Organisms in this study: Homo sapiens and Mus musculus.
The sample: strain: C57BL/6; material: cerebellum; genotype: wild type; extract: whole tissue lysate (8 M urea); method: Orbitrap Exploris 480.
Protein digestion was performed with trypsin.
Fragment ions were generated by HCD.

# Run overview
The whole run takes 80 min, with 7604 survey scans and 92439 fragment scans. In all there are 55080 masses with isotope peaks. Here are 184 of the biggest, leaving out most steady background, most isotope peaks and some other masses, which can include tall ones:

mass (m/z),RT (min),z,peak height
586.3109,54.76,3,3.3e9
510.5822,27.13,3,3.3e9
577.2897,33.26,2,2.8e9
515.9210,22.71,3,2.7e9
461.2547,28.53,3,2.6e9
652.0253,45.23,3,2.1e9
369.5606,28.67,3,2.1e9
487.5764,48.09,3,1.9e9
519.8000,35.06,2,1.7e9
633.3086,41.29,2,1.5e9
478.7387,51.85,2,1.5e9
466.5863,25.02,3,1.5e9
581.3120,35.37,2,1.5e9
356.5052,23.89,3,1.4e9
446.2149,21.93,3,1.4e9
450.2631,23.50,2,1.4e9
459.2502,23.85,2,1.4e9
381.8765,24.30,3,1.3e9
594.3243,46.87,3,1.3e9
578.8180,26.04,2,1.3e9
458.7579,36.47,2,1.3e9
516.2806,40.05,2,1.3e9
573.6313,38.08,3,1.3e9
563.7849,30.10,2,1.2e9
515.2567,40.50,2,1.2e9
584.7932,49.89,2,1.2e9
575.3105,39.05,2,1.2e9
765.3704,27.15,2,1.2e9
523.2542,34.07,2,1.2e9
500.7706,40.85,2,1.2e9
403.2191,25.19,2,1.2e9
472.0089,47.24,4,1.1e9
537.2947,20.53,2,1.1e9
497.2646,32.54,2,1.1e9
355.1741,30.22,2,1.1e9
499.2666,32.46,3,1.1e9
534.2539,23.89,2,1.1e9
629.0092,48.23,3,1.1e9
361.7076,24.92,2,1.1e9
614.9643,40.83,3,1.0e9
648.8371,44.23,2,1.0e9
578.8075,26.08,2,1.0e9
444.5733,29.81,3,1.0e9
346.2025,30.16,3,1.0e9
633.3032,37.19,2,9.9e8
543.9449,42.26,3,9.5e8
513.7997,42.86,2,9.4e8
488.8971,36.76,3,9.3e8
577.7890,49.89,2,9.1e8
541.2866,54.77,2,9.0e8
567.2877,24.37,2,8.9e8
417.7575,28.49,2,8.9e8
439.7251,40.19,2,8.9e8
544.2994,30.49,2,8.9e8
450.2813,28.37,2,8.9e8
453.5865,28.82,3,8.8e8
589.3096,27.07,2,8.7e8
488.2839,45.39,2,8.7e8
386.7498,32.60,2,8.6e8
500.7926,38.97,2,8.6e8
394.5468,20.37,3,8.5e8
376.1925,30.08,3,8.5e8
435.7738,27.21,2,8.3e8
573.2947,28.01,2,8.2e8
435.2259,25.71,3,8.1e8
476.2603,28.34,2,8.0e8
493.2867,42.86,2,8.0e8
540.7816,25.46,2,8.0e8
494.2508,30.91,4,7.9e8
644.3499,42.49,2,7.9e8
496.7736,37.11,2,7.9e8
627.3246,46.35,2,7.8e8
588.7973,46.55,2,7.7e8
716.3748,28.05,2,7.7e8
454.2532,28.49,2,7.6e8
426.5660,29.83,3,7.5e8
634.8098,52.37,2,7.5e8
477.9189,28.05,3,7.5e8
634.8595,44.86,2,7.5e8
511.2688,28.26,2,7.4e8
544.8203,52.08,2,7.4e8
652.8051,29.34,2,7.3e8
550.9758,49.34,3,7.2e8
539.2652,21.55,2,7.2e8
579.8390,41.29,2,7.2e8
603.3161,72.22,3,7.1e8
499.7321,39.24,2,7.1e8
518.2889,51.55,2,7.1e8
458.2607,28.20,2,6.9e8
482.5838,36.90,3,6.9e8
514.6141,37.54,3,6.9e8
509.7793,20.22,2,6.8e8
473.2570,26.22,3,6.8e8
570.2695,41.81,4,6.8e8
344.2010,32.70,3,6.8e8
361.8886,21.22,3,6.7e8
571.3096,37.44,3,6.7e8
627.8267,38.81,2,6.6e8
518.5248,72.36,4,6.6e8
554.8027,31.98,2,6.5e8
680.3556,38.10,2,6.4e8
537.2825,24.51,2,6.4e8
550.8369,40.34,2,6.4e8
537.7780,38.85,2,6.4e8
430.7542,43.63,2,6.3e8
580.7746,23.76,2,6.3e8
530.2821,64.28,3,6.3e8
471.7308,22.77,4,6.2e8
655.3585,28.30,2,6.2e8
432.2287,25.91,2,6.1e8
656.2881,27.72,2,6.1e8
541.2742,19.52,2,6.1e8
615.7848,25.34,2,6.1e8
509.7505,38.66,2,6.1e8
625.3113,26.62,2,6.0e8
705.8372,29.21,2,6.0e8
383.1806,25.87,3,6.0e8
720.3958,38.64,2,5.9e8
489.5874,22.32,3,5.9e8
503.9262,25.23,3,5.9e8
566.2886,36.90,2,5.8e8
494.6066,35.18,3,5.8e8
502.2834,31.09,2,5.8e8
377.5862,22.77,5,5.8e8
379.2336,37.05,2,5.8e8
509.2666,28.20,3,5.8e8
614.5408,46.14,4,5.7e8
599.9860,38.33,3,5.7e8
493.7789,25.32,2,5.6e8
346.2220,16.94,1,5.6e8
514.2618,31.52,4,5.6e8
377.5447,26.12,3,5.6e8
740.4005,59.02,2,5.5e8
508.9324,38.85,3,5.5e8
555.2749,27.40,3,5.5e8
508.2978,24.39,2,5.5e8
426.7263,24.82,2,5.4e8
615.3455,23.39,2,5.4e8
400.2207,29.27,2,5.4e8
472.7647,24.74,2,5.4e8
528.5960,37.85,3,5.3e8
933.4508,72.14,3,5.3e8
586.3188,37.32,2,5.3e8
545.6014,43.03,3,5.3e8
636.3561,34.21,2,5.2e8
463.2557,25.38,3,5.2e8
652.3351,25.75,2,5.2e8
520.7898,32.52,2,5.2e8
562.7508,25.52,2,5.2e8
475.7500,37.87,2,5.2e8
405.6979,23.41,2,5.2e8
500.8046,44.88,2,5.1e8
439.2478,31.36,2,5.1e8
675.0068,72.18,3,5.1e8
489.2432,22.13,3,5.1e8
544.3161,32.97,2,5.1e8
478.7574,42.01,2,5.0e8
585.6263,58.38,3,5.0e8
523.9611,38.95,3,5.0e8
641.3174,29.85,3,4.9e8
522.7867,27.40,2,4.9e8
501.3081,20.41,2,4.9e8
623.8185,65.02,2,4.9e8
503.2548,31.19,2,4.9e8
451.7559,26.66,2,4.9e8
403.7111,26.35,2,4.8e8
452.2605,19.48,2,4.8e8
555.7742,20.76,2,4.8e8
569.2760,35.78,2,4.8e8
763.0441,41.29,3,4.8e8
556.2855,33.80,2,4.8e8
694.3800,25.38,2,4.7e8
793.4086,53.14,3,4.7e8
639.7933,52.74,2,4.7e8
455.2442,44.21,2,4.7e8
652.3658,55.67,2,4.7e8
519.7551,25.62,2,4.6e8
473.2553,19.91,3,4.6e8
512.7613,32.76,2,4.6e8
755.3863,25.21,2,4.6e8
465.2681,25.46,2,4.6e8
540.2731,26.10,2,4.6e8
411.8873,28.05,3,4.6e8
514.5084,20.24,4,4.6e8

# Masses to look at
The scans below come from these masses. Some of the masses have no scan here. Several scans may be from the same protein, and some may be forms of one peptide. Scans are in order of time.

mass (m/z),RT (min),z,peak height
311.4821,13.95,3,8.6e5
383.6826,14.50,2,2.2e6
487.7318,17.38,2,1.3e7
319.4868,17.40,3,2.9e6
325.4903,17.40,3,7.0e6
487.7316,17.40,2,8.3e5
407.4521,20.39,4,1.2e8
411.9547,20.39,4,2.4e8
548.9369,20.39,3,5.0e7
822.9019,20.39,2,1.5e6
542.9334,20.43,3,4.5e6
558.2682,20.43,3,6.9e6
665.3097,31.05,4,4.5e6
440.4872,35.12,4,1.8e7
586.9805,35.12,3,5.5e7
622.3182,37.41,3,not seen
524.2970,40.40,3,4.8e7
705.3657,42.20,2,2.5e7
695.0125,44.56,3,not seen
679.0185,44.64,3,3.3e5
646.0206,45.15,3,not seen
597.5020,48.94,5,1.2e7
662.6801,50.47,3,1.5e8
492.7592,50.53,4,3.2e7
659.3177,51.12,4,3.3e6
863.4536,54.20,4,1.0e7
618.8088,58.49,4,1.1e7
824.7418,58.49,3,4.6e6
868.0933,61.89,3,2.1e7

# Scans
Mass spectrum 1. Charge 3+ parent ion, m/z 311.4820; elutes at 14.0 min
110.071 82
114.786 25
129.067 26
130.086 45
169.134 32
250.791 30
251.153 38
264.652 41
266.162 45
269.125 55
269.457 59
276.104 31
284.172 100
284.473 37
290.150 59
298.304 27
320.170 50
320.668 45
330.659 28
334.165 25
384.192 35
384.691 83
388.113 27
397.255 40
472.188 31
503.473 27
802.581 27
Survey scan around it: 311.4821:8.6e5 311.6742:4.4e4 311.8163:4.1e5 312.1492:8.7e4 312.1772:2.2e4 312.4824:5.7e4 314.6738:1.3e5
Ions assigned: 110.071 is H immonium | 130.086 is y1-NH3+ | 264.652 is y4++ | 266.162 is y2-H2O+ | 276.104 is b2+ | 284.172 is y2+ | 290.150 is parent-CH4SO+++ | 320.170 is y5-H2O++ | 384.192 is y6-H2O++ | 384.691 is y6-NH3++ | 388.113 is b3-NH3+ | 397.255 is y3+ | 472.188 is b4-CH4SO+
Top hit: M[Oxidation]QEMLHK
Confidence: highly likely, 95%

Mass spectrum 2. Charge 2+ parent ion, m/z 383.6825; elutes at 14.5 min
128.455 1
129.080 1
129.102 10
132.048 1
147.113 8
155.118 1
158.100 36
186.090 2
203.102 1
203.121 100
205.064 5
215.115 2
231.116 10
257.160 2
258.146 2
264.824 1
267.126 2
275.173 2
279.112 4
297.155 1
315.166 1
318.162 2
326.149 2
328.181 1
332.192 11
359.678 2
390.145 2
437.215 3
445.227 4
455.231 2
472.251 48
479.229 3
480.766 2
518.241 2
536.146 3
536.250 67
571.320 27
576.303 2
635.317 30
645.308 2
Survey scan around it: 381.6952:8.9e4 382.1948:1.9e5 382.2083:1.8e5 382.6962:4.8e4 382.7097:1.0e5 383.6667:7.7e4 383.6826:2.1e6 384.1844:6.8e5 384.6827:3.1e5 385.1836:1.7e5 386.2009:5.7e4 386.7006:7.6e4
Ions assigned: 129.102 is y1-H2O+ | 147.113 is y1+ | 203.121 is a2+ | 205.064 is internal GM[Oxidation] | 231.116 is b2+ | 257.160 is y2-H2O+ | 258.146 is y2-NH3+ | 275.173 is y2+ | 315.166 is y3-NH3+ | 318.162 is y6++ | 332.192 is y3+ | 390.145 is internal GM[Oxidation]GQ | 472.251 is y5-CH4SO+ | 479.229 is y4+ | 536.250 is y5+ | 571.320 is y6-CH4SO+ | 635.317 is y6+
Top hit: MVGM[Oxidation]GQK
Confidence: almost certain, 99%

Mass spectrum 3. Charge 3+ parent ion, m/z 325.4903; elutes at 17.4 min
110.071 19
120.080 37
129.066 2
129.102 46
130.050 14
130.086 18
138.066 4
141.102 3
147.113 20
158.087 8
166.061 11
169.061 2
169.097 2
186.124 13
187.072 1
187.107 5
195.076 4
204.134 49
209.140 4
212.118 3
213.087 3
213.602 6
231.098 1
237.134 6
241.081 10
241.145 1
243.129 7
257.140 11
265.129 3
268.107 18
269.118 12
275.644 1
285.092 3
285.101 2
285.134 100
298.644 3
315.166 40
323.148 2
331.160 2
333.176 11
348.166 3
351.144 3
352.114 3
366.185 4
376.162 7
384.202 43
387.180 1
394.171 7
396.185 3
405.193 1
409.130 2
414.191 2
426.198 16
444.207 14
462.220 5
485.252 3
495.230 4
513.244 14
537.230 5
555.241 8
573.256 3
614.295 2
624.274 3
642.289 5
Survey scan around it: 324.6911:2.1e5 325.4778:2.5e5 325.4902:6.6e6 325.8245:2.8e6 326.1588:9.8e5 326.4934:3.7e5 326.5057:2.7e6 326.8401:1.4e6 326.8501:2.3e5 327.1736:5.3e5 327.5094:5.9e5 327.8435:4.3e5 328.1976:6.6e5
Ions assigned: 110.071 is H immonium | 120.080 is F immonium | 129.102 is y1-H2O+ | 130.086 is y1-NH3+ | 147.113 is y1+ | 158.087 is y3-H2O++ | 169.061 is internal EG-H2O | 186.124 is y2-H2O+ | 187.072 is internal EG | 187.107 is y2-NH3+ | 204.134 is y2+ | 209.140 is internal HV-CO | 237.134 is internal HV | 257.140 is a2+ | 285.134 is b2+ | 315.166 is y3-H2O+ | 333.176 is y3+ | 384.202 is b3+ | 405.193 is y7-H2O++ | 444.207 is y4-H2O+ | 462.220 is y4+ | 485.252 is a4+ | 495.230 is b4-H2O+ | 513.244 is b4+ | 573.256 is y5-H2O+ | 614.295 is a5+ | 624.274 is b5-H2O+ | 642.289 is b5+
Top hit: FHVEEEGK
Confidence: almost certain, 99%

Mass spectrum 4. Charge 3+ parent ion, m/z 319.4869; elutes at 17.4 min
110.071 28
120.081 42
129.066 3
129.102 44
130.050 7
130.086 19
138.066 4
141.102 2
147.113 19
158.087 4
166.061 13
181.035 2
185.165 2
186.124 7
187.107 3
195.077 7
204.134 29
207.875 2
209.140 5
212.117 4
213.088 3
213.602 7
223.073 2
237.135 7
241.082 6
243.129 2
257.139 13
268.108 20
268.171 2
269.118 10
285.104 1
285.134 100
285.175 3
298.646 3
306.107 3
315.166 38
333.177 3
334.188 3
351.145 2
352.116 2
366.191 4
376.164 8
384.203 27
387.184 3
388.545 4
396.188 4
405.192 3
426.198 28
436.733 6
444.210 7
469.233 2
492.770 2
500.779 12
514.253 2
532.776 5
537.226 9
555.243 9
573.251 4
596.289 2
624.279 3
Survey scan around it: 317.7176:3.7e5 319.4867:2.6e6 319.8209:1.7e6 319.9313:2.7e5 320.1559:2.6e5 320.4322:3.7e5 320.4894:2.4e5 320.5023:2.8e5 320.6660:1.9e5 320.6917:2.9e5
Compared with scan 3, this peptide measures about 18.01 Da lighter. Shared peaks include that scan's b2+, b3+, y1+, y2+ and y3+. Moved by the same mass: scan 3's b5+ to 624.279, y4+ to 444.210.
Ions assigned: 110.071 is H immonium | 120.081 is F immonium | 129.102 is y1-H2O+ | 130.086 is y1-NH3+ | 147.113 is y1+ | 158.087 is y3-H2O++ | 186.124 is y2-H2O+ | 187.107 is y2-NH3+ | 204.134 is y2+ | 209.140 is internal HV-CO | 213.088 is internal EE[Dehydrated]-CO | 213.602 is y4-H2O++ | 223.073 is internal EE[Dehydrated]-H2O | 237.135 is internal HV | 241.082 is internal EE[Dehydrated] | 257.139 is a2+ | 285.134 is b2+ | 315.166 is y3-H2O+ | 333.177 is y3+ | 366.191 is b3-H2O+ | 384.203 is b3+ | 396.188 is y7-H2O++ | 405.192 is y7++ | 426.198 is y4-H2O+ | 444.210 is y4+ | 555.243 is y5-H2O+ | 573.251 is y5+ | 624.279 is b5+
Top hit: FHVEE[Dehydrated]EGK
Confidence: more likely than not, 70%
Competing matches: FHVEEE[Dehydrated]GK (less likely, 15%)
The doubt is over which residue is modified.

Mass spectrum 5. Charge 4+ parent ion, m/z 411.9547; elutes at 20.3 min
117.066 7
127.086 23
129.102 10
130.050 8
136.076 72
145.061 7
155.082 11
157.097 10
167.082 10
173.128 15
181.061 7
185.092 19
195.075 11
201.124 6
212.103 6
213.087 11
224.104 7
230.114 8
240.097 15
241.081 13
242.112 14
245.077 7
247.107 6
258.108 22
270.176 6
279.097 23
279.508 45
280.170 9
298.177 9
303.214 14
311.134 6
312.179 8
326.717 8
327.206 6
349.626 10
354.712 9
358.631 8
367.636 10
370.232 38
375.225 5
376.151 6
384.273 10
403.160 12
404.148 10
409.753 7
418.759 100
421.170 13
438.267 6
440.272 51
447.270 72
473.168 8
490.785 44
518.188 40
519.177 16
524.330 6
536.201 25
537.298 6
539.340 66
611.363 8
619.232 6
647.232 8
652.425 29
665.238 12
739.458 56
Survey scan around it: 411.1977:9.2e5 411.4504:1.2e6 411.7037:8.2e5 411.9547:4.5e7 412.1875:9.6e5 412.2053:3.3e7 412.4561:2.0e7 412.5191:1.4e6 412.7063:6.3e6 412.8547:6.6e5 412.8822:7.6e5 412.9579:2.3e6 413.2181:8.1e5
Ions assigned: 117.066 is internal SG-CO | 127.086 is internal GP-CO | 129.102 is y1-H2O+ | 136.076 is Y immonium | 145.061 is internal SG | 155.082 is internal GP | 157.097 is internal PS-CO | 167.082 is internal PS-H2O | 173.128 is internal SI-CO | 185.092 is internal PS | 201.124 is internal SI | 224.104 is internal SGP-H2O | 230.114 is a2+ | 240.097 is b2-H2O+ | 241.081 is b2-NH3+ | 242.112 is internal SGP | 245.077 is internal DE | 258.108 is b2+ | 270.176 is y4++ | 279.097 is internal YD | 279.508 is y7+++ | 298.177 is internal PSI | 303.214 is y2+ | 326.717 is y5++ | 370.232 is y6++ | 403.160 is b3-H2O+ | 404.148 is b3-NH3+ | 409.753 is y7-H2O++ | 418.759 is y7++ | 421.170 is b3+ | 438.267 is y8-H2O++ | 440.272 is y3+ | 447.270 is y8++ | 490.785 is y9++ | 518.188 is b4-H2O+ | 519.177 is b4-NH3+ | 536.201 is b4+ | 539.340 is y4+ | 647.232 is b5-H2O+ | 652.425 is y5+ | 665.238 is b5+ | 739.458 is y6+
Top hit: QEYDESGPSIVHRK
Confidence: almost certain, 99%

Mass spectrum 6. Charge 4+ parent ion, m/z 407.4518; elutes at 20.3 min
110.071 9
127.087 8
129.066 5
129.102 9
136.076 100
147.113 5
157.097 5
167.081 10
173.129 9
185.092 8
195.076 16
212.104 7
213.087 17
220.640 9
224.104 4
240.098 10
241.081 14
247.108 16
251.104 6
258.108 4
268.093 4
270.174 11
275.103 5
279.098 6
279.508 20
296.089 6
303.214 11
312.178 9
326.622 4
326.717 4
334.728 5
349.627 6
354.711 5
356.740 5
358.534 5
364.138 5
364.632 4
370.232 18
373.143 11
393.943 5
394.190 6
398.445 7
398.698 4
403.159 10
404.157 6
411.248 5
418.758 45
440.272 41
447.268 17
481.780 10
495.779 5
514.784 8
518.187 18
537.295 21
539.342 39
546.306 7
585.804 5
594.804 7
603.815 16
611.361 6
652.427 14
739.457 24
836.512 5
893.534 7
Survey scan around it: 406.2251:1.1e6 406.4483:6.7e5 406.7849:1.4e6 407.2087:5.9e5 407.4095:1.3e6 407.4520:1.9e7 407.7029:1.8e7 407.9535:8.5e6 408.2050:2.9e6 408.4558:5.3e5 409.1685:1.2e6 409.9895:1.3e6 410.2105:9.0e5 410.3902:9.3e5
Compared with scan 5, this peptide measures about 18.01 Da lighter. Shared peaks include scan 5's y4++, y5+, y5++, y6+, y6++, y7++, y7+++ and y8++. Shifted by that mass, divided by the ion's charge: that scan's y9++ to 481.780.
Ions assigned: 110.071 is H immonium | 129.102 is y1-H2O+ | 136.076 is Y immonium | 147.113 is y1+ | 157.097 is internal PS-CO | 167.081 is internal PS-H2O | 185.092 is internal PS | 220.640 is y3++ | 224.104 is internal S[Dehydrated]GP | 240.098 is b2-H2O+ | 241.081 is b2-NH3+ | 251.104 is internal YD-CO | 258.108 is b2+ | 270.174 is y4++ | 279.098 is internal YD | 279.508 is y7+++ | 303.214 is y2+ | 326.717 is y5++ | 370.232 is y6++ | 403.159 is b3-H2O+ | 418.758 is y7++ | 440.272 is y3+ | 447.268 is y8++ | 481.780 is y9++ | 518.187 is b4-H2O+ | 537.295 is y10-H2O++ | 539.342 is y4+ | 546.306 is y10++ | 594.804 is y11-H2O++ | 603.815 is y11++ | 652.427 is y5+ | 739.457 is y6+ | 836.512 is y7+ | 893.534 is y8+
Top hit: QEYDES[Dehydrated]GPSIVHRK
Confidence: highly likely, 85%

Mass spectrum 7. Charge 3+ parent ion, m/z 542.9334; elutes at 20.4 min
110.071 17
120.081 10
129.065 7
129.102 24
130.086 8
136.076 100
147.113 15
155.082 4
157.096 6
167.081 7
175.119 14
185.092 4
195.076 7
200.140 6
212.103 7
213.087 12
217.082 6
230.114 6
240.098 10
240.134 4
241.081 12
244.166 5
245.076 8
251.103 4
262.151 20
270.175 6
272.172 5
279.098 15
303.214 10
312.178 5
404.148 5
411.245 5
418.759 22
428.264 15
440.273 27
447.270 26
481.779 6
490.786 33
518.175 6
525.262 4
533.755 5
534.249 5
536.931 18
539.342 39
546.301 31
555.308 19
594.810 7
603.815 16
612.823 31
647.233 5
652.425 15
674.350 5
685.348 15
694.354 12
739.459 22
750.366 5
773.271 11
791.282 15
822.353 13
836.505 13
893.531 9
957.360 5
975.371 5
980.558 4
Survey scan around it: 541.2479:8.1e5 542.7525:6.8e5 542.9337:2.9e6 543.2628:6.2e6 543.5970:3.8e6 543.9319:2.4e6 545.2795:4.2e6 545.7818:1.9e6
Ions assigned: 110.071 is H immonium | 129.102 is y1-H2O+ | 130.086 is y1-NH3+ | 136.076 is Y immonium | 147.113 is y1+ | 155.082 is internal GP | 157.096 is internal PS-CO | 167.081 is internal PS-H2O | 185.092 is internal PS | 217.082 is internal ES | 230.114 is a2+ | 240.098 is b2-H2O+ | 241.081 is b2-NH3+ | 270.175 is y4++ | 303.214 is y2+ | 404.148 is b3-NH3+ | 418.759 is y7++ | 440.273 is y3+ | 447.270 is y8++ | 481.779 is y9-H2O++ | 490.786 is y9++ | 536.931 is parent-H2O+++ | 539.342 is y4+ | 546.301 is y10-H2O++ | 555.308 is y10++ | 594.810 is y11-H2O++ | 603.815 is y11++ | 647.233 is b5+ | 652.425 is y5+ | 685.348 is y12++ | 739.459 is y6+ | 773.271 is b7-H2O+ | 791.282 is b7+ | 836.505 is y7+ | 893.531 is y8+ | 957.360 is b9-H2O+ | 975.371 is b9+ | 980.558 is y9+
Top hit: QEYD[Dehydrated]ESGPSIVHRK
Confidence: less likely, 35%
Competing matches: QEYDES[Dehydrated]GPSIVHRK (less likely, 25%); QEYDE[Dehydrated]SGPSIVHRK (less likely, 25%)
The doubt is over which residue is modified.

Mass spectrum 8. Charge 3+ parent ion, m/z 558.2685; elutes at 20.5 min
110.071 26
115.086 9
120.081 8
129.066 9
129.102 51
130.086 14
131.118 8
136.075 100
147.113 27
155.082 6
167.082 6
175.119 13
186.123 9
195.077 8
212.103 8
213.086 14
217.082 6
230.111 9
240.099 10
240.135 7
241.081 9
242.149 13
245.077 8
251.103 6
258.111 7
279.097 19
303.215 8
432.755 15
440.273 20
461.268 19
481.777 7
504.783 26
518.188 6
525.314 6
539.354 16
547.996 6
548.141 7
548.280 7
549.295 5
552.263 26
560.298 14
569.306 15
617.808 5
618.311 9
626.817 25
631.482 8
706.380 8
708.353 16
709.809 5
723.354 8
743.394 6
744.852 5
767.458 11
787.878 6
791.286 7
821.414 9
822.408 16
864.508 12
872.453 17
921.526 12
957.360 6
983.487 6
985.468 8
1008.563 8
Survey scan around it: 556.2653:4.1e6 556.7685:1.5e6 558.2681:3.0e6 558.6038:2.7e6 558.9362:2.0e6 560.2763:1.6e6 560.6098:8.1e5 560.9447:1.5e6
Against scan 5, this peptide measures about 27.99 Da heavier. The peaks in common include that scan's b2+, y2+ and y3+. Shifted by that mass, divided by the ion's charge: scan 5's y6+ to 767.458, y7++ to 432.755, y8++ to 461.268, y9++ to 504.783.
Ions assigned: 110.071 is H immonium | 129.102 is y1-H2O+ | 130.086 is y1-NH3+ | 136.075 is Y immonium | 147.113 is y1+ | 155.082 is internal GP | 195.077 is internal PS[Formyl]-H2O | 213.086 is internal PS[Formyl] | 217.082 is internal ES | 230.111 is a2+ | 240.099 is b2-H2O+ | 241.081 is b2-NH3+ | 245.077 is internal DE | 251.103 is internal YD-CO | 258.111 is b2+ | 279.097 is internal YD | 303.215 is y2+ | 432.755 is y7++ | 440.273 is y3+ | 461.268 is y8++ | 504.783 is y9++ | 518.188 is b4-H2O+ | 552.263 is parent-H2O+++ | 560.298 is y10-H2O++ | 569.306 is y10++ | 617.808 is y11-H2O++ | 618.311 is y11-NH3++ | 626.817 is y11++ | 708.353 is y12++ | 767.458 is y6+ | 791.286 is b7-H2O+ | 864.508 is y7+ | 921.526 is y8+ | 1008.563 is y9+
Top hit: QEYDESGPS[Formyl]IVHRK
Confidence: highly likely, 85%

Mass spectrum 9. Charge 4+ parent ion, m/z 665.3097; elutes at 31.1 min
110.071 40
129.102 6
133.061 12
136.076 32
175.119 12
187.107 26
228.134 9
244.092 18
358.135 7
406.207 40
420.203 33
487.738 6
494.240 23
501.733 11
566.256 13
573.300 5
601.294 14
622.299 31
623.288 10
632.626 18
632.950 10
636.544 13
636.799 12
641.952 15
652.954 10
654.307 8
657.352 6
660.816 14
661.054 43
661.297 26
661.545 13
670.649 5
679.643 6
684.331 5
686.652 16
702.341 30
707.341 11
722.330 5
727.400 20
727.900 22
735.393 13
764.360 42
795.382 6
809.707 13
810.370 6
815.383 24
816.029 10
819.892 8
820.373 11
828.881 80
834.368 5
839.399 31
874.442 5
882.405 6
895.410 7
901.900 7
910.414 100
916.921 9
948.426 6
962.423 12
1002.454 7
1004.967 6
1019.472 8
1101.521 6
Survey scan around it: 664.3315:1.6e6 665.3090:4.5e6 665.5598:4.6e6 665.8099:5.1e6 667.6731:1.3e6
Ions assigned: 110.071 is H immonium | 136.076 is Y immonium | 175.119 is y1+ | 187.107 is a2+ | 244.092 is internal EN | 420.203 is b7++ | 494.240 is y4+ | 501.733 is b8++ | 566.256 is b9++ | 573.300 is a5+ | 601.294 is b5+ | 622.299 is y5+ | 641.952 is b15+++ | 660.816 is parent-H2O++++ | 661.054 is parent-NH3++++ | 679.643 is b16+++ | 684.331 is b6-H2O+ | 686.652 is y16+++ | 702.341 is b6+ | 707.341 is y11++ | 722.330 is b17+++ | 764.360 is y12++ | 815.383 is y19+++ | 820.373 is y13-NH3++ | 828.881 is y13++ | 839.399 is b7+ | 882.405 is b14++ | 895.410 is y7+ | 901.900 is y14-NH3++ | 910.414 is y14++ | 962.423 is b15++ | 1002.454 is b8+
Top hit: DVTRETHYENYRAQC[Carbamidomethyl]IQSMTR
Confidence: almost certain, 99%

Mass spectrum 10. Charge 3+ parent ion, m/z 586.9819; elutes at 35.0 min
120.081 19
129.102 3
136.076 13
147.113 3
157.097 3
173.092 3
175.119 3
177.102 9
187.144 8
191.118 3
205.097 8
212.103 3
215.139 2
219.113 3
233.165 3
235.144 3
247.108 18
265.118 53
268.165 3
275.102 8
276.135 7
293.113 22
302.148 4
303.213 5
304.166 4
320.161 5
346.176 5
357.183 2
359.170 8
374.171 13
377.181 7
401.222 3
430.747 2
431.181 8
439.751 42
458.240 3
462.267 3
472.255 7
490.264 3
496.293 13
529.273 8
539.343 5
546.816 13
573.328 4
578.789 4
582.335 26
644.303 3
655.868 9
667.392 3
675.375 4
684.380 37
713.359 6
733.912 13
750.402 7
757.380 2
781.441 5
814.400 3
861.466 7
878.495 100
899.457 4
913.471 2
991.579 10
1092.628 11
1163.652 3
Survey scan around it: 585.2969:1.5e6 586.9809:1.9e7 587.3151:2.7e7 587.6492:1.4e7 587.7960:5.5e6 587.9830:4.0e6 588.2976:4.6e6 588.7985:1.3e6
Ions assigned: 120.081 is F immonium | 129.102 is y1-H2O+ | 136.076 is Y immonium | 147.113 is y1+ | 157.097 is internal VG | 173.092 is internal AT | 177.102 is internal GF-CO | 187.144 is internal TL-CO | 191.118 is internal FA-CO | 205.097 is internal GF | 212.103 is internal PN | 215.139 is internal TL | 219.113 is internal FA | 265.118 is a2+ | 275.102 is b2-H2O+ | 293.113 is b2+ | 303.213 is y2+ | 304.166 is internal VGF | 320.161 is internal YVG | 374.171 is b3-H2O+ | 377.181 is internal GFAT | 439.751 is y7++ | 496.293 is y8++ | 539.343 is y4+ | 546.816 is y9++ | 573.328 is y10-H2O++ | 582.335 is y10++ | 655.868 is y11++ | 667.392 is y5+ | 675.375 is y12-H2O++ | 684.380 is y12++ | 733.912 is y13++ | 781.441 is y6+ | 861.466 is y7-NH3+ | 878.495 is y7+ | 991.579 is y8+ | 1092.628 is y9+ | 1163.652 is y10+
Top hit: EYVGFATLPNQVHRK
Confidence: almost certain, 99%
Looks chimeric with: QFAALDPEQR [z=2] - 175.119 is y1+ | 276.135 is b2+ | 529.273 is y4+ | 644.303 is y5+ | 757.380 is y6+ | 899.457 is y8+

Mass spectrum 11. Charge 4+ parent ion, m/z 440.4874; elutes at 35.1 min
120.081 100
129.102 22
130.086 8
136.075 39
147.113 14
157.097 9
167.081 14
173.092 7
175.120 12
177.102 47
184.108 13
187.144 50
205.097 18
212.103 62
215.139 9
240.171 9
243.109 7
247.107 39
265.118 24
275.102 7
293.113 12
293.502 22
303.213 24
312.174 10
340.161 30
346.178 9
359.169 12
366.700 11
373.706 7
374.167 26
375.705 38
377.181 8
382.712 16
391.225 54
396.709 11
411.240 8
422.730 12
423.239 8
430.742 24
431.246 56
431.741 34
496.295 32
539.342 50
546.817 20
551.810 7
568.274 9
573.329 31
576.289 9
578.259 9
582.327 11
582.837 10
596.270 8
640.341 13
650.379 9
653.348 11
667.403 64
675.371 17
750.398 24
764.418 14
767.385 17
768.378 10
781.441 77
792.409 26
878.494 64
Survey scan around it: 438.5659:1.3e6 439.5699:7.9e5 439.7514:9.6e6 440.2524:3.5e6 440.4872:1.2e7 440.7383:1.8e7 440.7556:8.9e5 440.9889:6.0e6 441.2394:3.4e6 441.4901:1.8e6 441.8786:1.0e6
Same neutral mass as scan 10, in a different charge state and at about the same time. Shared peaks include that scan's y1+, y2+, y4+, y5+, y6+, y7+, y8++ and y9++.
Ions assigned: 120.081 is F immonium | 129.102 is y1-H2O+ | 130.086 is y1-NH3+ | 136.075 is Y immonium | 147.113 is y1+ | 157.097 is internal VG | 173.092 is internal AT | 177.102 is internal GF-CO | 184.108 is internal PN-CO | 187.144 is internal TL-CO | 205.097 is internal GF | 212.103 is internal PN | 215.139 is internal TL | 243.109 is internal NQ | 265.118 is a2+ | 275.102 is b2-H2O+ | 293.113 is b2+ | 293.502 is y7+++ | 303.213 is y2+ | 340.161 is internal PNQ | 374.167 is b3-H2O+ | 377.181 is internal GFAT | 382.712 is y6-NH3++ | 391.225 is y6++ | 496.295 is y8++ | 539.342 is y4+ | 546.817 is y9++ | 568.274 is a5+ | 573.329 is y10-H2O++ | 576.289 is internal PNQVH | 578.259 is b5-H2O+ | 596.270 is b5+ | 650.379 is y5-NH3+ | 667.403 is y5+ | 675.371 is y12-H2O++ | 764.418 is y6-NH3+ | 781.441 is y6+ | 878.494 is y7+
Top hit: EYVGFATLPNQVHRK
Confidence: almost certain, 99%

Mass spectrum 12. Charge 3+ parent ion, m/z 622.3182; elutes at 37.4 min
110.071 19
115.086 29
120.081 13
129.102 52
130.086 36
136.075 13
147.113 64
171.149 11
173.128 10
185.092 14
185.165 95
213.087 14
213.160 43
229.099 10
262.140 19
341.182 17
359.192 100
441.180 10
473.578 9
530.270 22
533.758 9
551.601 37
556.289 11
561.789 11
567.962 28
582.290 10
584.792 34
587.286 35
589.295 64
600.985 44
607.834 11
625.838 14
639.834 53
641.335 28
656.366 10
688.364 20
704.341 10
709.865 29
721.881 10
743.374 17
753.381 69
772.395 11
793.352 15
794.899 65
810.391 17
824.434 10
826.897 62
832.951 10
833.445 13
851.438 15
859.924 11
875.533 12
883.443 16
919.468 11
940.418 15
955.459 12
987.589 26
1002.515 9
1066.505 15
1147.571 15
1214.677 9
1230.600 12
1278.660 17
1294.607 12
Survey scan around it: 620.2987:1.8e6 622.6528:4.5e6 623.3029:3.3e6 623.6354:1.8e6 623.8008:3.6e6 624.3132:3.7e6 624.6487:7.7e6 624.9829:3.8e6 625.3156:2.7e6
Ions assigned: 110.071 is H immonium | 129.102 is y1-H2O+ | 130.086 is y1-NH3+ | 147.113 is y1+ | 185.092 is internal PD-CO | 185.165 is a2+ | 213.087 is internal PD | 213.160 is b2+ | 229.099 is internal PM | 262.140 is y2+ | 341.182 is y3-H2O+ | 359.192 is y3+ | 441.180 is internal PMPD | 551.601 is y15+++ | 561.789 is b10++ | 584.792 is y11++ | 587.286 is y5+ | 589.295 is y16+++ | 600.985 is parent-CH4SO+++ | 639.834 is b12++ | 641.335 is y12++ | 688.364 is b13++ | 709.865 is y13++ | 743.374 is y7+ | 753.381 is y14++ | 794.899 is y15-CH4SO++ | 826.897 is y15++ | 851.438 is y16-CH4SO++ | 859.924 is b16++ | 883.443 is y16++ | 955.459 is y9+ | 1278.660 is b12+
Top hit: VLM[Oxidation]SHLGRPDGVPMPDK
Confidence: almost certain, 99%

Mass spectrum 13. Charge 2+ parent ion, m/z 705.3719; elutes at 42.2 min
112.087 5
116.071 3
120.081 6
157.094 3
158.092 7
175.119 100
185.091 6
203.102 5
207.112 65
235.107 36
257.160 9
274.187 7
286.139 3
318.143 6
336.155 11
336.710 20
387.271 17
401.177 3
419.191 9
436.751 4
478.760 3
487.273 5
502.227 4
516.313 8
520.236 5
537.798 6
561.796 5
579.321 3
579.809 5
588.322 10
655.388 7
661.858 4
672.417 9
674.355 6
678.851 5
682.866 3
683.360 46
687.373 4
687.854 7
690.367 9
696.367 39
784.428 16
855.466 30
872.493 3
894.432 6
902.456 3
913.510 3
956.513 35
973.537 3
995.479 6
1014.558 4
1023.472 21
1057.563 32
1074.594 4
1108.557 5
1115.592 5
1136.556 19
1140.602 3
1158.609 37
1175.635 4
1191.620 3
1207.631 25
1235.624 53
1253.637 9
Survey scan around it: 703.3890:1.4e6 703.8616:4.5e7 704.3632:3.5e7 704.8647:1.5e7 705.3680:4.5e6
Ions assigned: 112.087 is R-NH3 immonium | 120.081 is F immonium | 158.092 is y1-NH3+ | 175.119 is y1+ | 185.091 is internal TT-H2O | 203.102 is internal TT | 207.112 is a2+ | 235.107 is b2+ | 257.160 is y2-NH3+ | 274.187 is y2+ | 318.143 is b3-H2O+ | 336.155 is b3+ | 387.271 is y3+ | 419.191 is b4-H2O+ | 436.751 is y7++ | 478.760 is y8-NH3++ | 487.273 is y8++ | 516.313 is y4+ | 520.236 is b5-H2O+ | 537.798 is y9++ | 579.321 is y10-H2O++ | 579.809 is y10-NH3++ | 588.322 is y10++ | 655.388 is y5-NH3+ | 661.858 is y11++ | 672.417 is y5+ | 696.367 is parent-H2O++ | 784.428 is y6-NH3+ | 855.466 is y7-NH3+ | 872.493 is y7+ | 894.432 is b8+ | 956.513 is y8-NH3+ | 973.537 is y8+ | 995.479 is a9+ | 1023.472 is b9+ | 1057.563 is y9-NH3+ | 1074.594 is y9+ | 1108.557 is a10+ | 1136.556 is b10+ | 1158.609 is y10-NH3+ | 1175.635 is y10+ | 1207.631 is a11+ | 1235.624 is b11+
Top hit: SFTTTAEREIVR
Confidence: almost certain, 99%

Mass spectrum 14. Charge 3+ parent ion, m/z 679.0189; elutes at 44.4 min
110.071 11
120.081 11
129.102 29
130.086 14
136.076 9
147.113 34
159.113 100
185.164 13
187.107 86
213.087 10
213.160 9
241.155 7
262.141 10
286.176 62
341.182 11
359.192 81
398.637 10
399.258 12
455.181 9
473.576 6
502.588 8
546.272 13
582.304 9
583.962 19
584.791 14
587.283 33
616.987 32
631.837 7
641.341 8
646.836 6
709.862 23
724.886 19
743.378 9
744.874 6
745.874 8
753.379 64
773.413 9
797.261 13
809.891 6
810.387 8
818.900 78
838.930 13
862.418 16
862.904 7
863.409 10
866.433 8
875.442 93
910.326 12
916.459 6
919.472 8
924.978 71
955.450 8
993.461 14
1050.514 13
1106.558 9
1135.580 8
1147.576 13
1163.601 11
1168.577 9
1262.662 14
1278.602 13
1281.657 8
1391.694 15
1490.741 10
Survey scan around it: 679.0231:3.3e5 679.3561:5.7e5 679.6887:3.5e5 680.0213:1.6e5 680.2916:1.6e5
Relative to scan 12, the neutral mass is about 170.10 Da heavier. Recurring here: scan 12's y2+, y3+, y5+, y7+, y9+, y11++, y13++ and y14++. Moved by the same mass, divided by the ion's charge: that scan's b10++ to 646.836 (b12++ here), b12++ to 724.886 (b14++ here), b13++ to 773.413 (b15++ here).
Ions assigned: 110.071 is H immonium | 129.102 is y1-H2O+ | 130.086 is y1-NH3+ | 147.113 is y1+ | 159.113 is a2+ | 185.164 is internal VL-CO | 187.107 is b2+ | 213.087 is internal PD | 213.160 is internal VL | 262.141 is y2+ | 286.176 is b3+ | 341.182 is y3-H2O+ | 359.192 is y3+ | 399.258 is b4+ | 583.962 is y16+++ | 584.791 is y11++ | 587.283 is y5+ | 616.987 is y17+++ | 646.836 is b12++ | 709.862 is y13++ | 724.886 is b14++ | 743.378 is y7+ | 753.379 is y14++ | 773.413 is b15++ | 809.891 is y15-H2O++ | 810.387 is y15-NH3++ | 818.900 is y15++ | 838.930 is b16++ | 866.433 is y16-H2O++ | 875.442 is y16++ | 916.459 is y17-NH3++ | 924.978 is y17++ | 955.450 is y9+ | 1168.577 is y11+ | 1281.657 is y12+
Top hit: SVVLMSHLGRPDGVPMPDK
Confidence: almost certain, 99%

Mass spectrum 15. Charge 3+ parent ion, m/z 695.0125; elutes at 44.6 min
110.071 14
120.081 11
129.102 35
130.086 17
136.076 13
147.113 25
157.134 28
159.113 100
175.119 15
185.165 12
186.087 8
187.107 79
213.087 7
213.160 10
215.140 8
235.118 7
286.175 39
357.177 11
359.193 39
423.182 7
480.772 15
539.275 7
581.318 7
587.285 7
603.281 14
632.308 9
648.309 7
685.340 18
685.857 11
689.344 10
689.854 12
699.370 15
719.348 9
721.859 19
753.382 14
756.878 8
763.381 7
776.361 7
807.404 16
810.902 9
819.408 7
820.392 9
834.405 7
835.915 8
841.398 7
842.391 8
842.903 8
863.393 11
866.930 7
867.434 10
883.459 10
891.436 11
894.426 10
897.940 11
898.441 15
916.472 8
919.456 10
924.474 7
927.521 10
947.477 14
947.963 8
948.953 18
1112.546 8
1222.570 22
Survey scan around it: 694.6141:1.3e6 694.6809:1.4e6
Ions assigned: none made
Top hit: unidentified

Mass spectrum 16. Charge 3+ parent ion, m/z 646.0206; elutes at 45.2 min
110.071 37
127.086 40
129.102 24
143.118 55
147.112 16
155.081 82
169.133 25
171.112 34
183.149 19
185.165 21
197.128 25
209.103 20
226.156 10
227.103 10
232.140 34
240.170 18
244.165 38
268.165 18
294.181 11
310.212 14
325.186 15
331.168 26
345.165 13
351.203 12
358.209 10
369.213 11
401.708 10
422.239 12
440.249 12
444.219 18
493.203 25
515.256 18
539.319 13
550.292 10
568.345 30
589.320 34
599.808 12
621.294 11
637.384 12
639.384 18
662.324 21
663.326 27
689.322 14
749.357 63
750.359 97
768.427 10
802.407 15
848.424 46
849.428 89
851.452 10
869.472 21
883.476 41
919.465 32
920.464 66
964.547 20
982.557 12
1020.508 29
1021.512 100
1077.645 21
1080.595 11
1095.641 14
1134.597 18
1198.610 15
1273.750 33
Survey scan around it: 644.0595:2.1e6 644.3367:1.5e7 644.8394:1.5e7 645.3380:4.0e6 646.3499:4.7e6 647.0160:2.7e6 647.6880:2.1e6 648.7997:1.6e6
Ions assigned: none made
Top hit: unidentified

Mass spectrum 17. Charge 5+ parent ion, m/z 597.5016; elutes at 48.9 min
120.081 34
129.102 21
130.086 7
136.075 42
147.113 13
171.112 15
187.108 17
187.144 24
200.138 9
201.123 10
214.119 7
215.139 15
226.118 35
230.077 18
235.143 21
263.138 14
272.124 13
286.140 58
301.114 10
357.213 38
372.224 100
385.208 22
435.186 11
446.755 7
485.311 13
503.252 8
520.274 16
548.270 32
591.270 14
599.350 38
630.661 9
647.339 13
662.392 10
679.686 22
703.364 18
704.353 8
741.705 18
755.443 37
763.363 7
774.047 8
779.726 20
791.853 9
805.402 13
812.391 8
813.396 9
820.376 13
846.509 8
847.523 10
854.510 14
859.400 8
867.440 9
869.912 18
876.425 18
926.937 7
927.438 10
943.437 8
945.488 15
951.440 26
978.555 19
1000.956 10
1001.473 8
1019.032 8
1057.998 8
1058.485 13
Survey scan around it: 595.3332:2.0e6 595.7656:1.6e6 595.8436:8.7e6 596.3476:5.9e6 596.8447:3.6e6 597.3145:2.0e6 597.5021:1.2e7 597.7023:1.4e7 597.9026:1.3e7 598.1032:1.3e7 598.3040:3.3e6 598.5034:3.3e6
Ions assigned: 120.081 is F immonium | 129.102 is y1-H2O+ | 130.086 is y1-NH3+ | 136.075 is Y immonium | 147.113 is y1+ | 171.112 is b2+ | 214.119 is internal VN | 226.118 is internal PQ | 230.077 is internal ND | 235.143 is internal VY-CO | 263.138 is internal VY | 272.124 is internal GDV | 286.140 is b3+ | 301.114 is internal NDA | 357.213 is a4+ | 372.224 is y3+ | 385.208 is b4+ | 435.186 is internal GDVY | 485.311 is y4+ | 520.274 is a5+ | 548.270 is b5+ | 599.350 is y5+ | 630.661 is y18+++ | 647.339 is b6+ | 679.686 is y19+++ | 703.364 is y20+++ | 741.705 is y21+++ | 755.443 is y7+ | 779.726 is y22+++ | 854.510 is y8+ | 945.488 is y18++ | 1019.032 is y19++
Top hit: LGDVYVNDAFGTAHRAHSSMVGVNLPQK
Confidence: almost certain, 99%

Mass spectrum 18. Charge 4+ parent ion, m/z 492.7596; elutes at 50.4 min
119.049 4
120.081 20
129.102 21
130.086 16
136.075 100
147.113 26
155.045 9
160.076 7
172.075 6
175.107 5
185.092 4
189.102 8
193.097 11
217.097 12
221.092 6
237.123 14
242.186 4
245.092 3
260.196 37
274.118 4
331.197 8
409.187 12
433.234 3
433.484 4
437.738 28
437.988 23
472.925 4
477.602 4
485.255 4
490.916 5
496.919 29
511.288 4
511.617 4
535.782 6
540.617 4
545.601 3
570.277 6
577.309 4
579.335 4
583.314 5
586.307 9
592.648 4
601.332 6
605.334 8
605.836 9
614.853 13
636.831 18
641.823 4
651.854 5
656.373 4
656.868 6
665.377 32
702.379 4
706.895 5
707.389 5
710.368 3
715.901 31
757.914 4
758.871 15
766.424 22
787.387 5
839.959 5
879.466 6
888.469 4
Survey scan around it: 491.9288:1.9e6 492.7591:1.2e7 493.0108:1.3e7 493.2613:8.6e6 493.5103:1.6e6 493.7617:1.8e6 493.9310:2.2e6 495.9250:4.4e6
Ions assigned: 120.081 is F immonium | 129.102 is y1-H2O+ | 130.086 is y1-NH3+ | 136.075 is Y immonium | 147.113 is y1+ | 189.102 is internal S[Dehydrated]F-CO | 193.097 is a2+ | 217.097 is internal S[Dehydrated]F | 221.092 is b2+ | 242.186 is y2-H2O+ | 260.196 is y2+ | 437.738 is y15++++ | 437.988 is y15++++ 13C | 477.602 is y12+++ | 511.288 is y13+++ | 511.617 is y13+++ 13C | 570.277 is b15+++ | 579.335 is y9++ | 583.314 is y15+++ | 614.853 is y10++ | 656.373 is y11-H2O++ | 656.868 is y11-NH3++ | 665.377 is y11++ | 706.895 is y12-H2O++ | 707.389 is y12-NH3++ | 715.901 is y12++ | 757.914 is y13-NH3++ | 766.424 is y13++ | 839.959 is y14++
Top hit: GYS[Dehydrated]FTTTAEREIVRDIK
Confidence: highly likely, 85%

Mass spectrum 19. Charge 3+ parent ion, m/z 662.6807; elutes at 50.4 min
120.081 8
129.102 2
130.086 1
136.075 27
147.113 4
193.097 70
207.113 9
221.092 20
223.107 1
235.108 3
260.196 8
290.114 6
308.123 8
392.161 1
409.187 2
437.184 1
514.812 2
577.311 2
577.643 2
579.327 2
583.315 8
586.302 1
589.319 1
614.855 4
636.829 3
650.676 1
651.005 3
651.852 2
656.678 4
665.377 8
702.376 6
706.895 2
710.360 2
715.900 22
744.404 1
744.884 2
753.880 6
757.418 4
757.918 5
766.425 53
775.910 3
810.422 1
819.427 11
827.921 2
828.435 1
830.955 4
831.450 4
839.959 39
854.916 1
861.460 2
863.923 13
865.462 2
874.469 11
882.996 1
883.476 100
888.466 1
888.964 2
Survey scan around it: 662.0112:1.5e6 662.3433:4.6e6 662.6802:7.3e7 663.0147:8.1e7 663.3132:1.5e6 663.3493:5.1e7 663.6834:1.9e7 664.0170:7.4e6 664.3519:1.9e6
Compared with scan 18, the neutral mass is about 18.01 Da heavier. The peaks in common include scan 18's b2+, y1+, y2+, y10++, y11++, y12++, y13++ and y14++. Shifted by that mass, divided by the ion's charge: that scan's y15+++ to 589.319.
Ions assigned: 120.081 is F immonium | 129.102 is y1-H2O+ | 130.086 is y1-NH3+ | 136.075 is Y immonium | 147.113 is y1+ | 193.097 is a2+ | 207.113 is internal SF-CO | 221.092 is b2+ | 235.108 is internal SF | 260.196 is y2+ | 290.114 is b3-H2O+ | 308.123 is b3+ | 437.184 is b4-H2O+ | 514.812 is y8++ | 589.319 is y15+++ | 614.855 is y10++ | 656.678 is parent-H2O+++ | 665.377 is y11++ | 706.895 is y12-H2O++ | 715.900 is y12++ | 757.418 is y13-H2O++ | 757.918 is y13-NH3++ | 766.425 is y13++ | 830.955 is y14-H2O++ | 831.450 is y14-NH3++ | 839.959 is y14++ | 854.916 is b15-H2O++ | 863.923 is b15++ | 874.469 is y15-H2O++ | 883.476 is y15++
Top hit: GYSFTTTAEREIVRDIK
Confidence: almost certain, 99%

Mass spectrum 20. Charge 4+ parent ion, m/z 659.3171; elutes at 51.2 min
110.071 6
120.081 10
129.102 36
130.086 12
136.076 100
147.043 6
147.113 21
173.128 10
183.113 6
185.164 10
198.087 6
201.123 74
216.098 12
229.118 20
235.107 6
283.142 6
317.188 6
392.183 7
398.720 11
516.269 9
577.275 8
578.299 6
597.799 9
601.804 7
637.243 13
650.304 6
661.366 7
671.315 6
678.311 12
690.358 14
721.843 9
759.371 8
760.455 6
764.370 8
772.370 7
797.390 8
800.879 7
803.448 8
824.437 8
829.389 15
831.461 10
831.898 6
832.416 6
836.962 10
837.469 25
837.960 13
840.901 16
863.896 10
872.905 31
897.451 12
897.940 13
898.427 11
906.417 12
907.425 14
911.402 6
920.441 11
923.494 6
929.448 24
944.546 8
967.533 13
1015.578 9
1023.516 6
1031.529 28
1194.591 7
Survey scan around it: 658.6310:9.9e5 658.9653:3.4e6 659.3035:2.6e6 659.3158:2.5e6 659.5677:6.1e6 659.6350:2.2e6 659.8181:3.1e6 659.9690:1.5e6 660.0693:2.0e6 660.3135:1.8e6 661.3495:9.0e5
Ions assigned: 129.102 is y1-H2O+ | 130.086 is y1-NH3+ | 136.076 is Y immonium | 147.113 is y1+ | 198.087 is internal NT-H2O | 201.123 is a2+ | 216.098 is internal NT | 229.118 is b2+ | 235.107 is internal YA | 392.183 is b3+ | 516.269 is y9++ | 578.299 is y4+ | 597.799 is y10++ | 671.315 is y11++ | 678.311 is b6+ | 721.843 is y12++ | 759.371 is b7-H2O+ | 764.370 is y6+ | 772.370 is y13++ | 797.390 is y15-CH4SO++ | 800.879 is y14++ | 829.389 is y15++ | 840.901 is y16-CH4SO++ | 863.896 is y16-H2O++ | 872.905 is y16++ | 897.451 is y17-CH4SO++ | 920.441 is y17-H2O++ | 929.448 is y17++ | 967.533 is y9-CH4SO+ | 1031.529 is y9+ | 1194.591 is y10+
Top hit: DLYANTVLSGGTTM[Oxidation]YPGIADRM[Oxidation]QK
Confidence: about even, 50%
Competing matches: DLYANTVLSGGTTM[Oxidation]YPGLADRM[Oxidation]QK (about even, 50%)
Leucine and isoleucine cannot be told apart here.

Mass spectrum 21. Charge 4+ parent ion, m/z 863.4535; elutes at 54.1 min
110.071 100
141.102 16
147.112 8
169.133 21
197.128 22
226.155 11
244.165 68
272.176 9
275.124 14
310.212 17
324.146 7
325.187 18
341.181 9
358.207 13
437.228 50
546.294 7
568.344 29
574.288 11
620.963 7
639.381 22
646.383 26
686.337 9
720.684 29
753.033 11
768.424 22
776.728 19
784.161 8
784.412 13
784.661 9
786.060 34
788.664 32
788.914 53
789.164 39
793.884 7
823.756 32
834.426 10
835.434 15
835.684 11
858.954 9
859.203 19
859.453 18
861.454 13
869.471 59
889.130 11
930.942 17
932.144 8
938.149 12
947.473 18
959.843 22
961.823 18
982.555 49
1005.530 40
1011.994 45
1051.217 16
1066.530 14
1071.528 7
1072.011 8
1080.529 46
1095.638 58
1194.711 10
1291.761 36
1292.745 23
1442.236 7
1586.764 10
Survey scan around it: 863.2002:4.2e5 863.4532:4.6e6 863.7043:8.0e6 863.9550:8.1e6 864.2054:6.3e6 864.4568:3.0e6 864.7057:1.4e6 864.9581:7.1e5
Ions assigned: 110.071 is H immonium | 147.112 is y1+ | 169.133 is internal PV-CO | 197.128 is internal PV | 226.155 is y2-H2O+ | 244.165 is y2+ | 272.176 is a2+ | 275.124 is internal HH | 310.212 is internal PVL | 324.146 is internal WH | 325.187 is internal PLN | 341.181 is y3-NH3+ | 358.207 is y3+ | 437.228 is b3+ | 546.294 is a4+ | 568.344 is y5+ | 574.288 is b4+ | 639.381 is y6+ | 646.383 is y12++ | 720.684 is b17+++ | 753.033 is b18+++ | 768.424 is y7+ | 786.060 is b19+++ | 788.664 is y27++++ | 788.914 is y27++++ 13C | 789.164 is y27++++ 13C2 | 823.756 is b20+++ | 834.426 is b13++ | 858.954 is parent-H2O++++ | 859.203 is parent-NH3++++ | 859.453 is parent-NH3++++ 13C | 861.454 is b21+++ | 869.471 is y8+ | 938.149 is b23+++ | 947.473 is b15++ | 959.843 is y25+++ | 961.823 is b24+++ | 982.555 is y9+ | 1005.530 is y26+++ | 1011.994 is b16++ | 1051.217 is y27+++ | 1071.528 is b17-H2O++ | 1072.011 is b17-NH3++ | 1080.529 is b17++ | 1095.638 is y10+ | 1194.711 is y11+ | 1291.761 is y12+ | 1442.236 is b24++
Top hit: IWHHTFYNELRVAPEEHPVLLTEAPLNPK
Confidence: almost certain, 99%

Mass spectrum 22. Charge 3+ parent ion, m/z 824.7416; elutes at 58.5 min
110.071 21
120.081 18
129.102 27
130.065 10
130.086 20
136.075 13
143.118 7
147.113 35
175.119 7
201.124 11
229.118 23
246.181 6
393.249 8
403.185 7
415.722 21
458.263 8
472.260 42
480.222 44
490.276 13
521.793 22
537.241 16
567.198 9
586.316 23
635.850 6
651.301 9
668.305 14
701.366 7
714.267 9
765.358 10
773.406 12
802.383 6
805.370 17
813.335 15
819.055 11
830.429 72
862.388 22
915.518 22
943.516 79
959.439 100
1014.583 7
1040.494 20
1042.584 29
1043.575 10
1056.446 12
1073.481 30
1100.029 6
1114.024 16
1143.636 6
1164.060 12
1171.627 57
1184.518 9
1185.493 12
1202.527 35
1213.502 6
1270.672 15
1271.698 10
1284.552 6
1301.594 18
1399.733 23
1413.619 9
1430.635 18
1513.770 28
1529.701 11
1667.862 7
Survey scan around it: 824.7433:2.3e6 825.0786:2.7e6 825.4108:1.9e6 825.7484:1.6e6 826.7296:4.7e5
Ions assigned: 110.071 is H immonium | 120.081 is F immonium | 129.102 is y1-H2O+ | 130.086 is y1-NH3+ | 136.075 is Y immonium | 147.113 is y1+ | 201.124 is internal VE-CO | 229.118 is internal VE | 246.181 is y2+ | 393.249 is y3+ | 403.185 is y6++ | 415.722 is b7++ | 472.260 is b8++ | 480.222 is y8++ | 490.276 is b4+ | 521.793 is b9++ | 537.241 is y9++ | 567.198 is internal PGHC[Carbamidomethyl]D | 586.316 is b10++ | 635.850 is b11++ | 651.301 is y11++ | 668.305 is y5+ | 714.267 is internal PGHC[Carbamidomethyl]DF | 765.358 is y13++ | 773.406 is b6+ | 805.370 is y6+ | 819.055 is parent-NH3+++ | 830.429 is b7+ | 862.388 is y7+ | 915.518 is a8+ | 943.516 is b8+ | 959.439 is y8+ | 1014.583 is a9+ | 1040.494 is b18++ | 1042.584 is b9+ | 1056.446 is y9-NH3+ | 1073.481 is y9+ | 1114.024 is b19++ | 1143.636 is a10+ | 1171.627 is b10+ | 1184.518 is y10-H2O+ | 1185.493 is y10-NH3+ | 1202.527 is y10+ | 1284.552 is y11-NH3+ | 1301.594 is y11+ | 1399.733 is b12+ | 1413.619 is y12-NH3+ | 1430.635 is y12+ | 1513.770 is b13+ | 1529.701 is y13+ | 1667.862 is b15+
Top hit: GRLYPWGIVEVENPGHC[Carbamidomethyl]DFVK
Confidence: almost certain, 99%

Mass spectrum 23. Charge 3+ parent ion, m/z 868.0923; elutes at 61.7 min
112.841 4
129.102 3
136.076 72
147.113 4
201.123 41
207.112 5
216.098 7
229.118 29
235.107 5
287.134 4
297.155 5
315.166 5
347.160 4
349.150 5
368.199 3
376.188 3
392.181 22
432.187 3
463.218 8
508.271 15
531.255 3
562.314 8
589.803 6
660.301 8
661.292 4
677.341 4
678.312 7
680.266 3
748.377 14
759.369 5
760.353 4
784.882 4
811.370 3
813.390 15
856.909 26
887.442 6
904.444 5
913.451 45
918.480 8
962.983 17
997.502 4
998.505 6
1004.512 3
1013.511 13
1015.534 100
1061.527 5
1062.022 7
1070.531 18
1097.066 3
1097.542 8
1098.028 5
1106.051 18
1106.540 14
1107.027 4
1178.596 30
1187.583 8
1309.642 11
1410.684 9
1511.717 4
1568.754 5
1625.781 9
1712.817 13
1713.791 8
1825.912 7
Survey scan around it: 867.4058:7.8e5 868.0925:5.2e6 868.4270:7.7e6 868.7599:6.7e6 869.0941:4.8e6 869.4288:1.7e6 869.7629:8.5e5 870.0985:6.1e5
Ions assigned: 129.102 is y1-H2O+ | 136.076 is Y immonium | 147.113 is y1+ | 201.123 is a2+ | 207.112 is internal YA-CO | 216.098 is internal NT | 229.118 is b2+ | 235.107 is internal YA | 287.134 is internal ANT | 297.155 is internal NTV-H2O | 315.166 is internal NTV | 349.150 is internal YAN | 392.181 is b3+ | 463.218 is b4+ | 508.271 is y9++ | 562.314 is y4+ | 589.803 is y10++ | 660.301 is b6-H2O+ | 677.341 is y5+ | 678.312 is b6+ | 748.377 is y6+ | 759.369 is b7-H2O+ | 760.353 is b7-NH3+ | 784.882 is y14++ | 813.390 is y15++ | 856.909 is y16++ | 904.444 is y17-H2O++ | 913.451 is y17++ | 918.480 is y8+ | 962.983 is y18++ | 998.505 is y9-NH3+ | 1004.512 is y19-H2O++ | 1013.511 is y19++ | 1015.534 is y9+ | 1061.527 is y20-H2O++ | 1062.022 is y20-NH3++ | 1070.531 is y20++ | 1097.542 is y21-NH3++ | 1106.051 is y21++ | 1178.596 is y10+ | 1187.583 is y22++ | 1309.642 is y11+ | 1410.684 is y12+ | 1568.754 is y14+ | 1625.781 is y15+ | 1712.817 is y16+ | 1825.912 is y17+
Top hit: DLYANTVLSGGTTMYPGIADRMQK
Confidence: about even, 50%
Competing matches: DLYANTVLSGGTTMYPGLADRMQK (about even, 50%)
Leucine and isoleucine cannot be told apart here.

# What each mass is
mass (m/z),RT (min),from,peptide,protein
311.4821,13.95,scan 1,M[Oxidation]QEMLHK,Septin4
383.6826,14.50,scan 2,MVGM[Oxidation]GQK,Actg1 (or a close relative)
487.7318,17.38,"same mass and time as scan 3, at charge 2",FHVEEEGK,Pgk1 (or a close relative)
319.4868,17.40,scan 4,FHVEE[Dehydrated]EGK (site uncertain),Pgk1 (or a close relative)
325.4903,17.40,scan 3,FHVEEEGK,Pgk1 (or a close relative)
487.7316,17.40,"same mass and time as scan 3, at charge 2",FHVEEEGK,Pgk1 (or a close relative)
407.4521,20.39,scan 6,QEYDES[Dehydrated]GPSIVHRK,Actg1 (or a close relative)
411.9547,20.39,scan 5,QEYDESGPSIVHRK,Actg1 (or a close relative)
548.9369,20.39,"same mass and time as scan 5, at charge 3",QEYDESGPSIVHRK,Actg1 (or a close relative)
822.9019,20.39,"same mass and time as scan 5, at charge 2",QEYDESGPSIVHRK,Actg1 (or a close relative)
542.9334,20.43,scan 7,QEYD[Dehydrated]ESGPSIVHRK (site uncertain),Actg1 (or a close relative)
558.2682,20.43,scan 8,QEYDESGPS[Formyl]IVHRK,Actg1 (or a close relative)
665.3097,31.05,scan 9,DVTRETHYENYRAQC[Carbamidomethyl]IQSMTR,Septin4
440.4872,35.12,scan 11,EYVGFATLPNQVHRK,Septin4
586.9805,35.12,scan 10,EYVGFATLPNQVHRK,Septin4
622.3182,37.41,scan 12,VLM[Oxidation]SHLGRPDGVPMPDK,Pgk1 (or a close relative)
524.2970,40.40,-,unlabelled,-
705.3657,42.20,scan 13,SFTTTAEREIVR,Actg1 (or a close relative)
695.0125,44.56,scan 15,unlabelled,-
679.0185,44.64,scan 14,SVVLMSHLGRPDGVPMPDK,Pgk1
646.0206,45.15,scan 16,unlabelled,-
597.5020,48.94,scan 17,LGDVYVNDAFGTAHRAHSSMVGVNLPQK,Pgk1
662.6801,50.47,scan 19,GYSFTTTAEREIVRDIK,Actg1 (or a close relative)
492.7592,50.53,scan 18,GYS[Dehydrated]FTTTAEREIVRDIK,Actg1 (or a close relative)
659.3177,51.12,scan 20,DLYANTVLSGGTTM[Oxidation]YPGIADRM[Oxidation]QK (I or L uncertain),Actg1 (or a close relative)
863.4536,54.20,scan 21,IWHHTFYNELRVAPEEHPVLLTEAPLNPK,Actg1 (or a close relative)
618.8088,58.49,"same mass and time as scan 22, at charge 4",GRLYPWGIVEVENPGHC[Carbamidomethyl]DFVK,Septin4
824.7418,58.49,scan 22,GRLYPWGIVEVENPGHC[Carbamidomethyl]DFVK,Septin4
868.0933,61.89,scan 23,DLYANTVLSGGTTMYPGIADRMQK (I or L uncertain),Actg1 (or a close relative)

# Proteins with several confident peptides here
- Scans 1, 9, 10, 11 and 22: 4 peptides of Septin-4 (Septin4, P28661). These scans cover residues 123-137, 362-382, 397-417 and 463-469 of its 478 residues.
- Scans 2, 5, 6, 7, 8, 13, 18, 19, 20, 21 and 23: 6 peptides of Actin, cytoplasmic 2 (Actg1, P63260). These scans cover residues 44-50, 85-113, 197-213, 292-315 and 360-373 of its 375 residues. Each could also come from a close relative.
- Scans 3, 4, 12, 14 and 17: 4 peptides of Phosphoglycerate kinase 1 (Pgk1, P09411). These scans cover residues 57-75, 124-131 and 157-184 of its 417 residues. 2 of the peptides could also come from a close relative.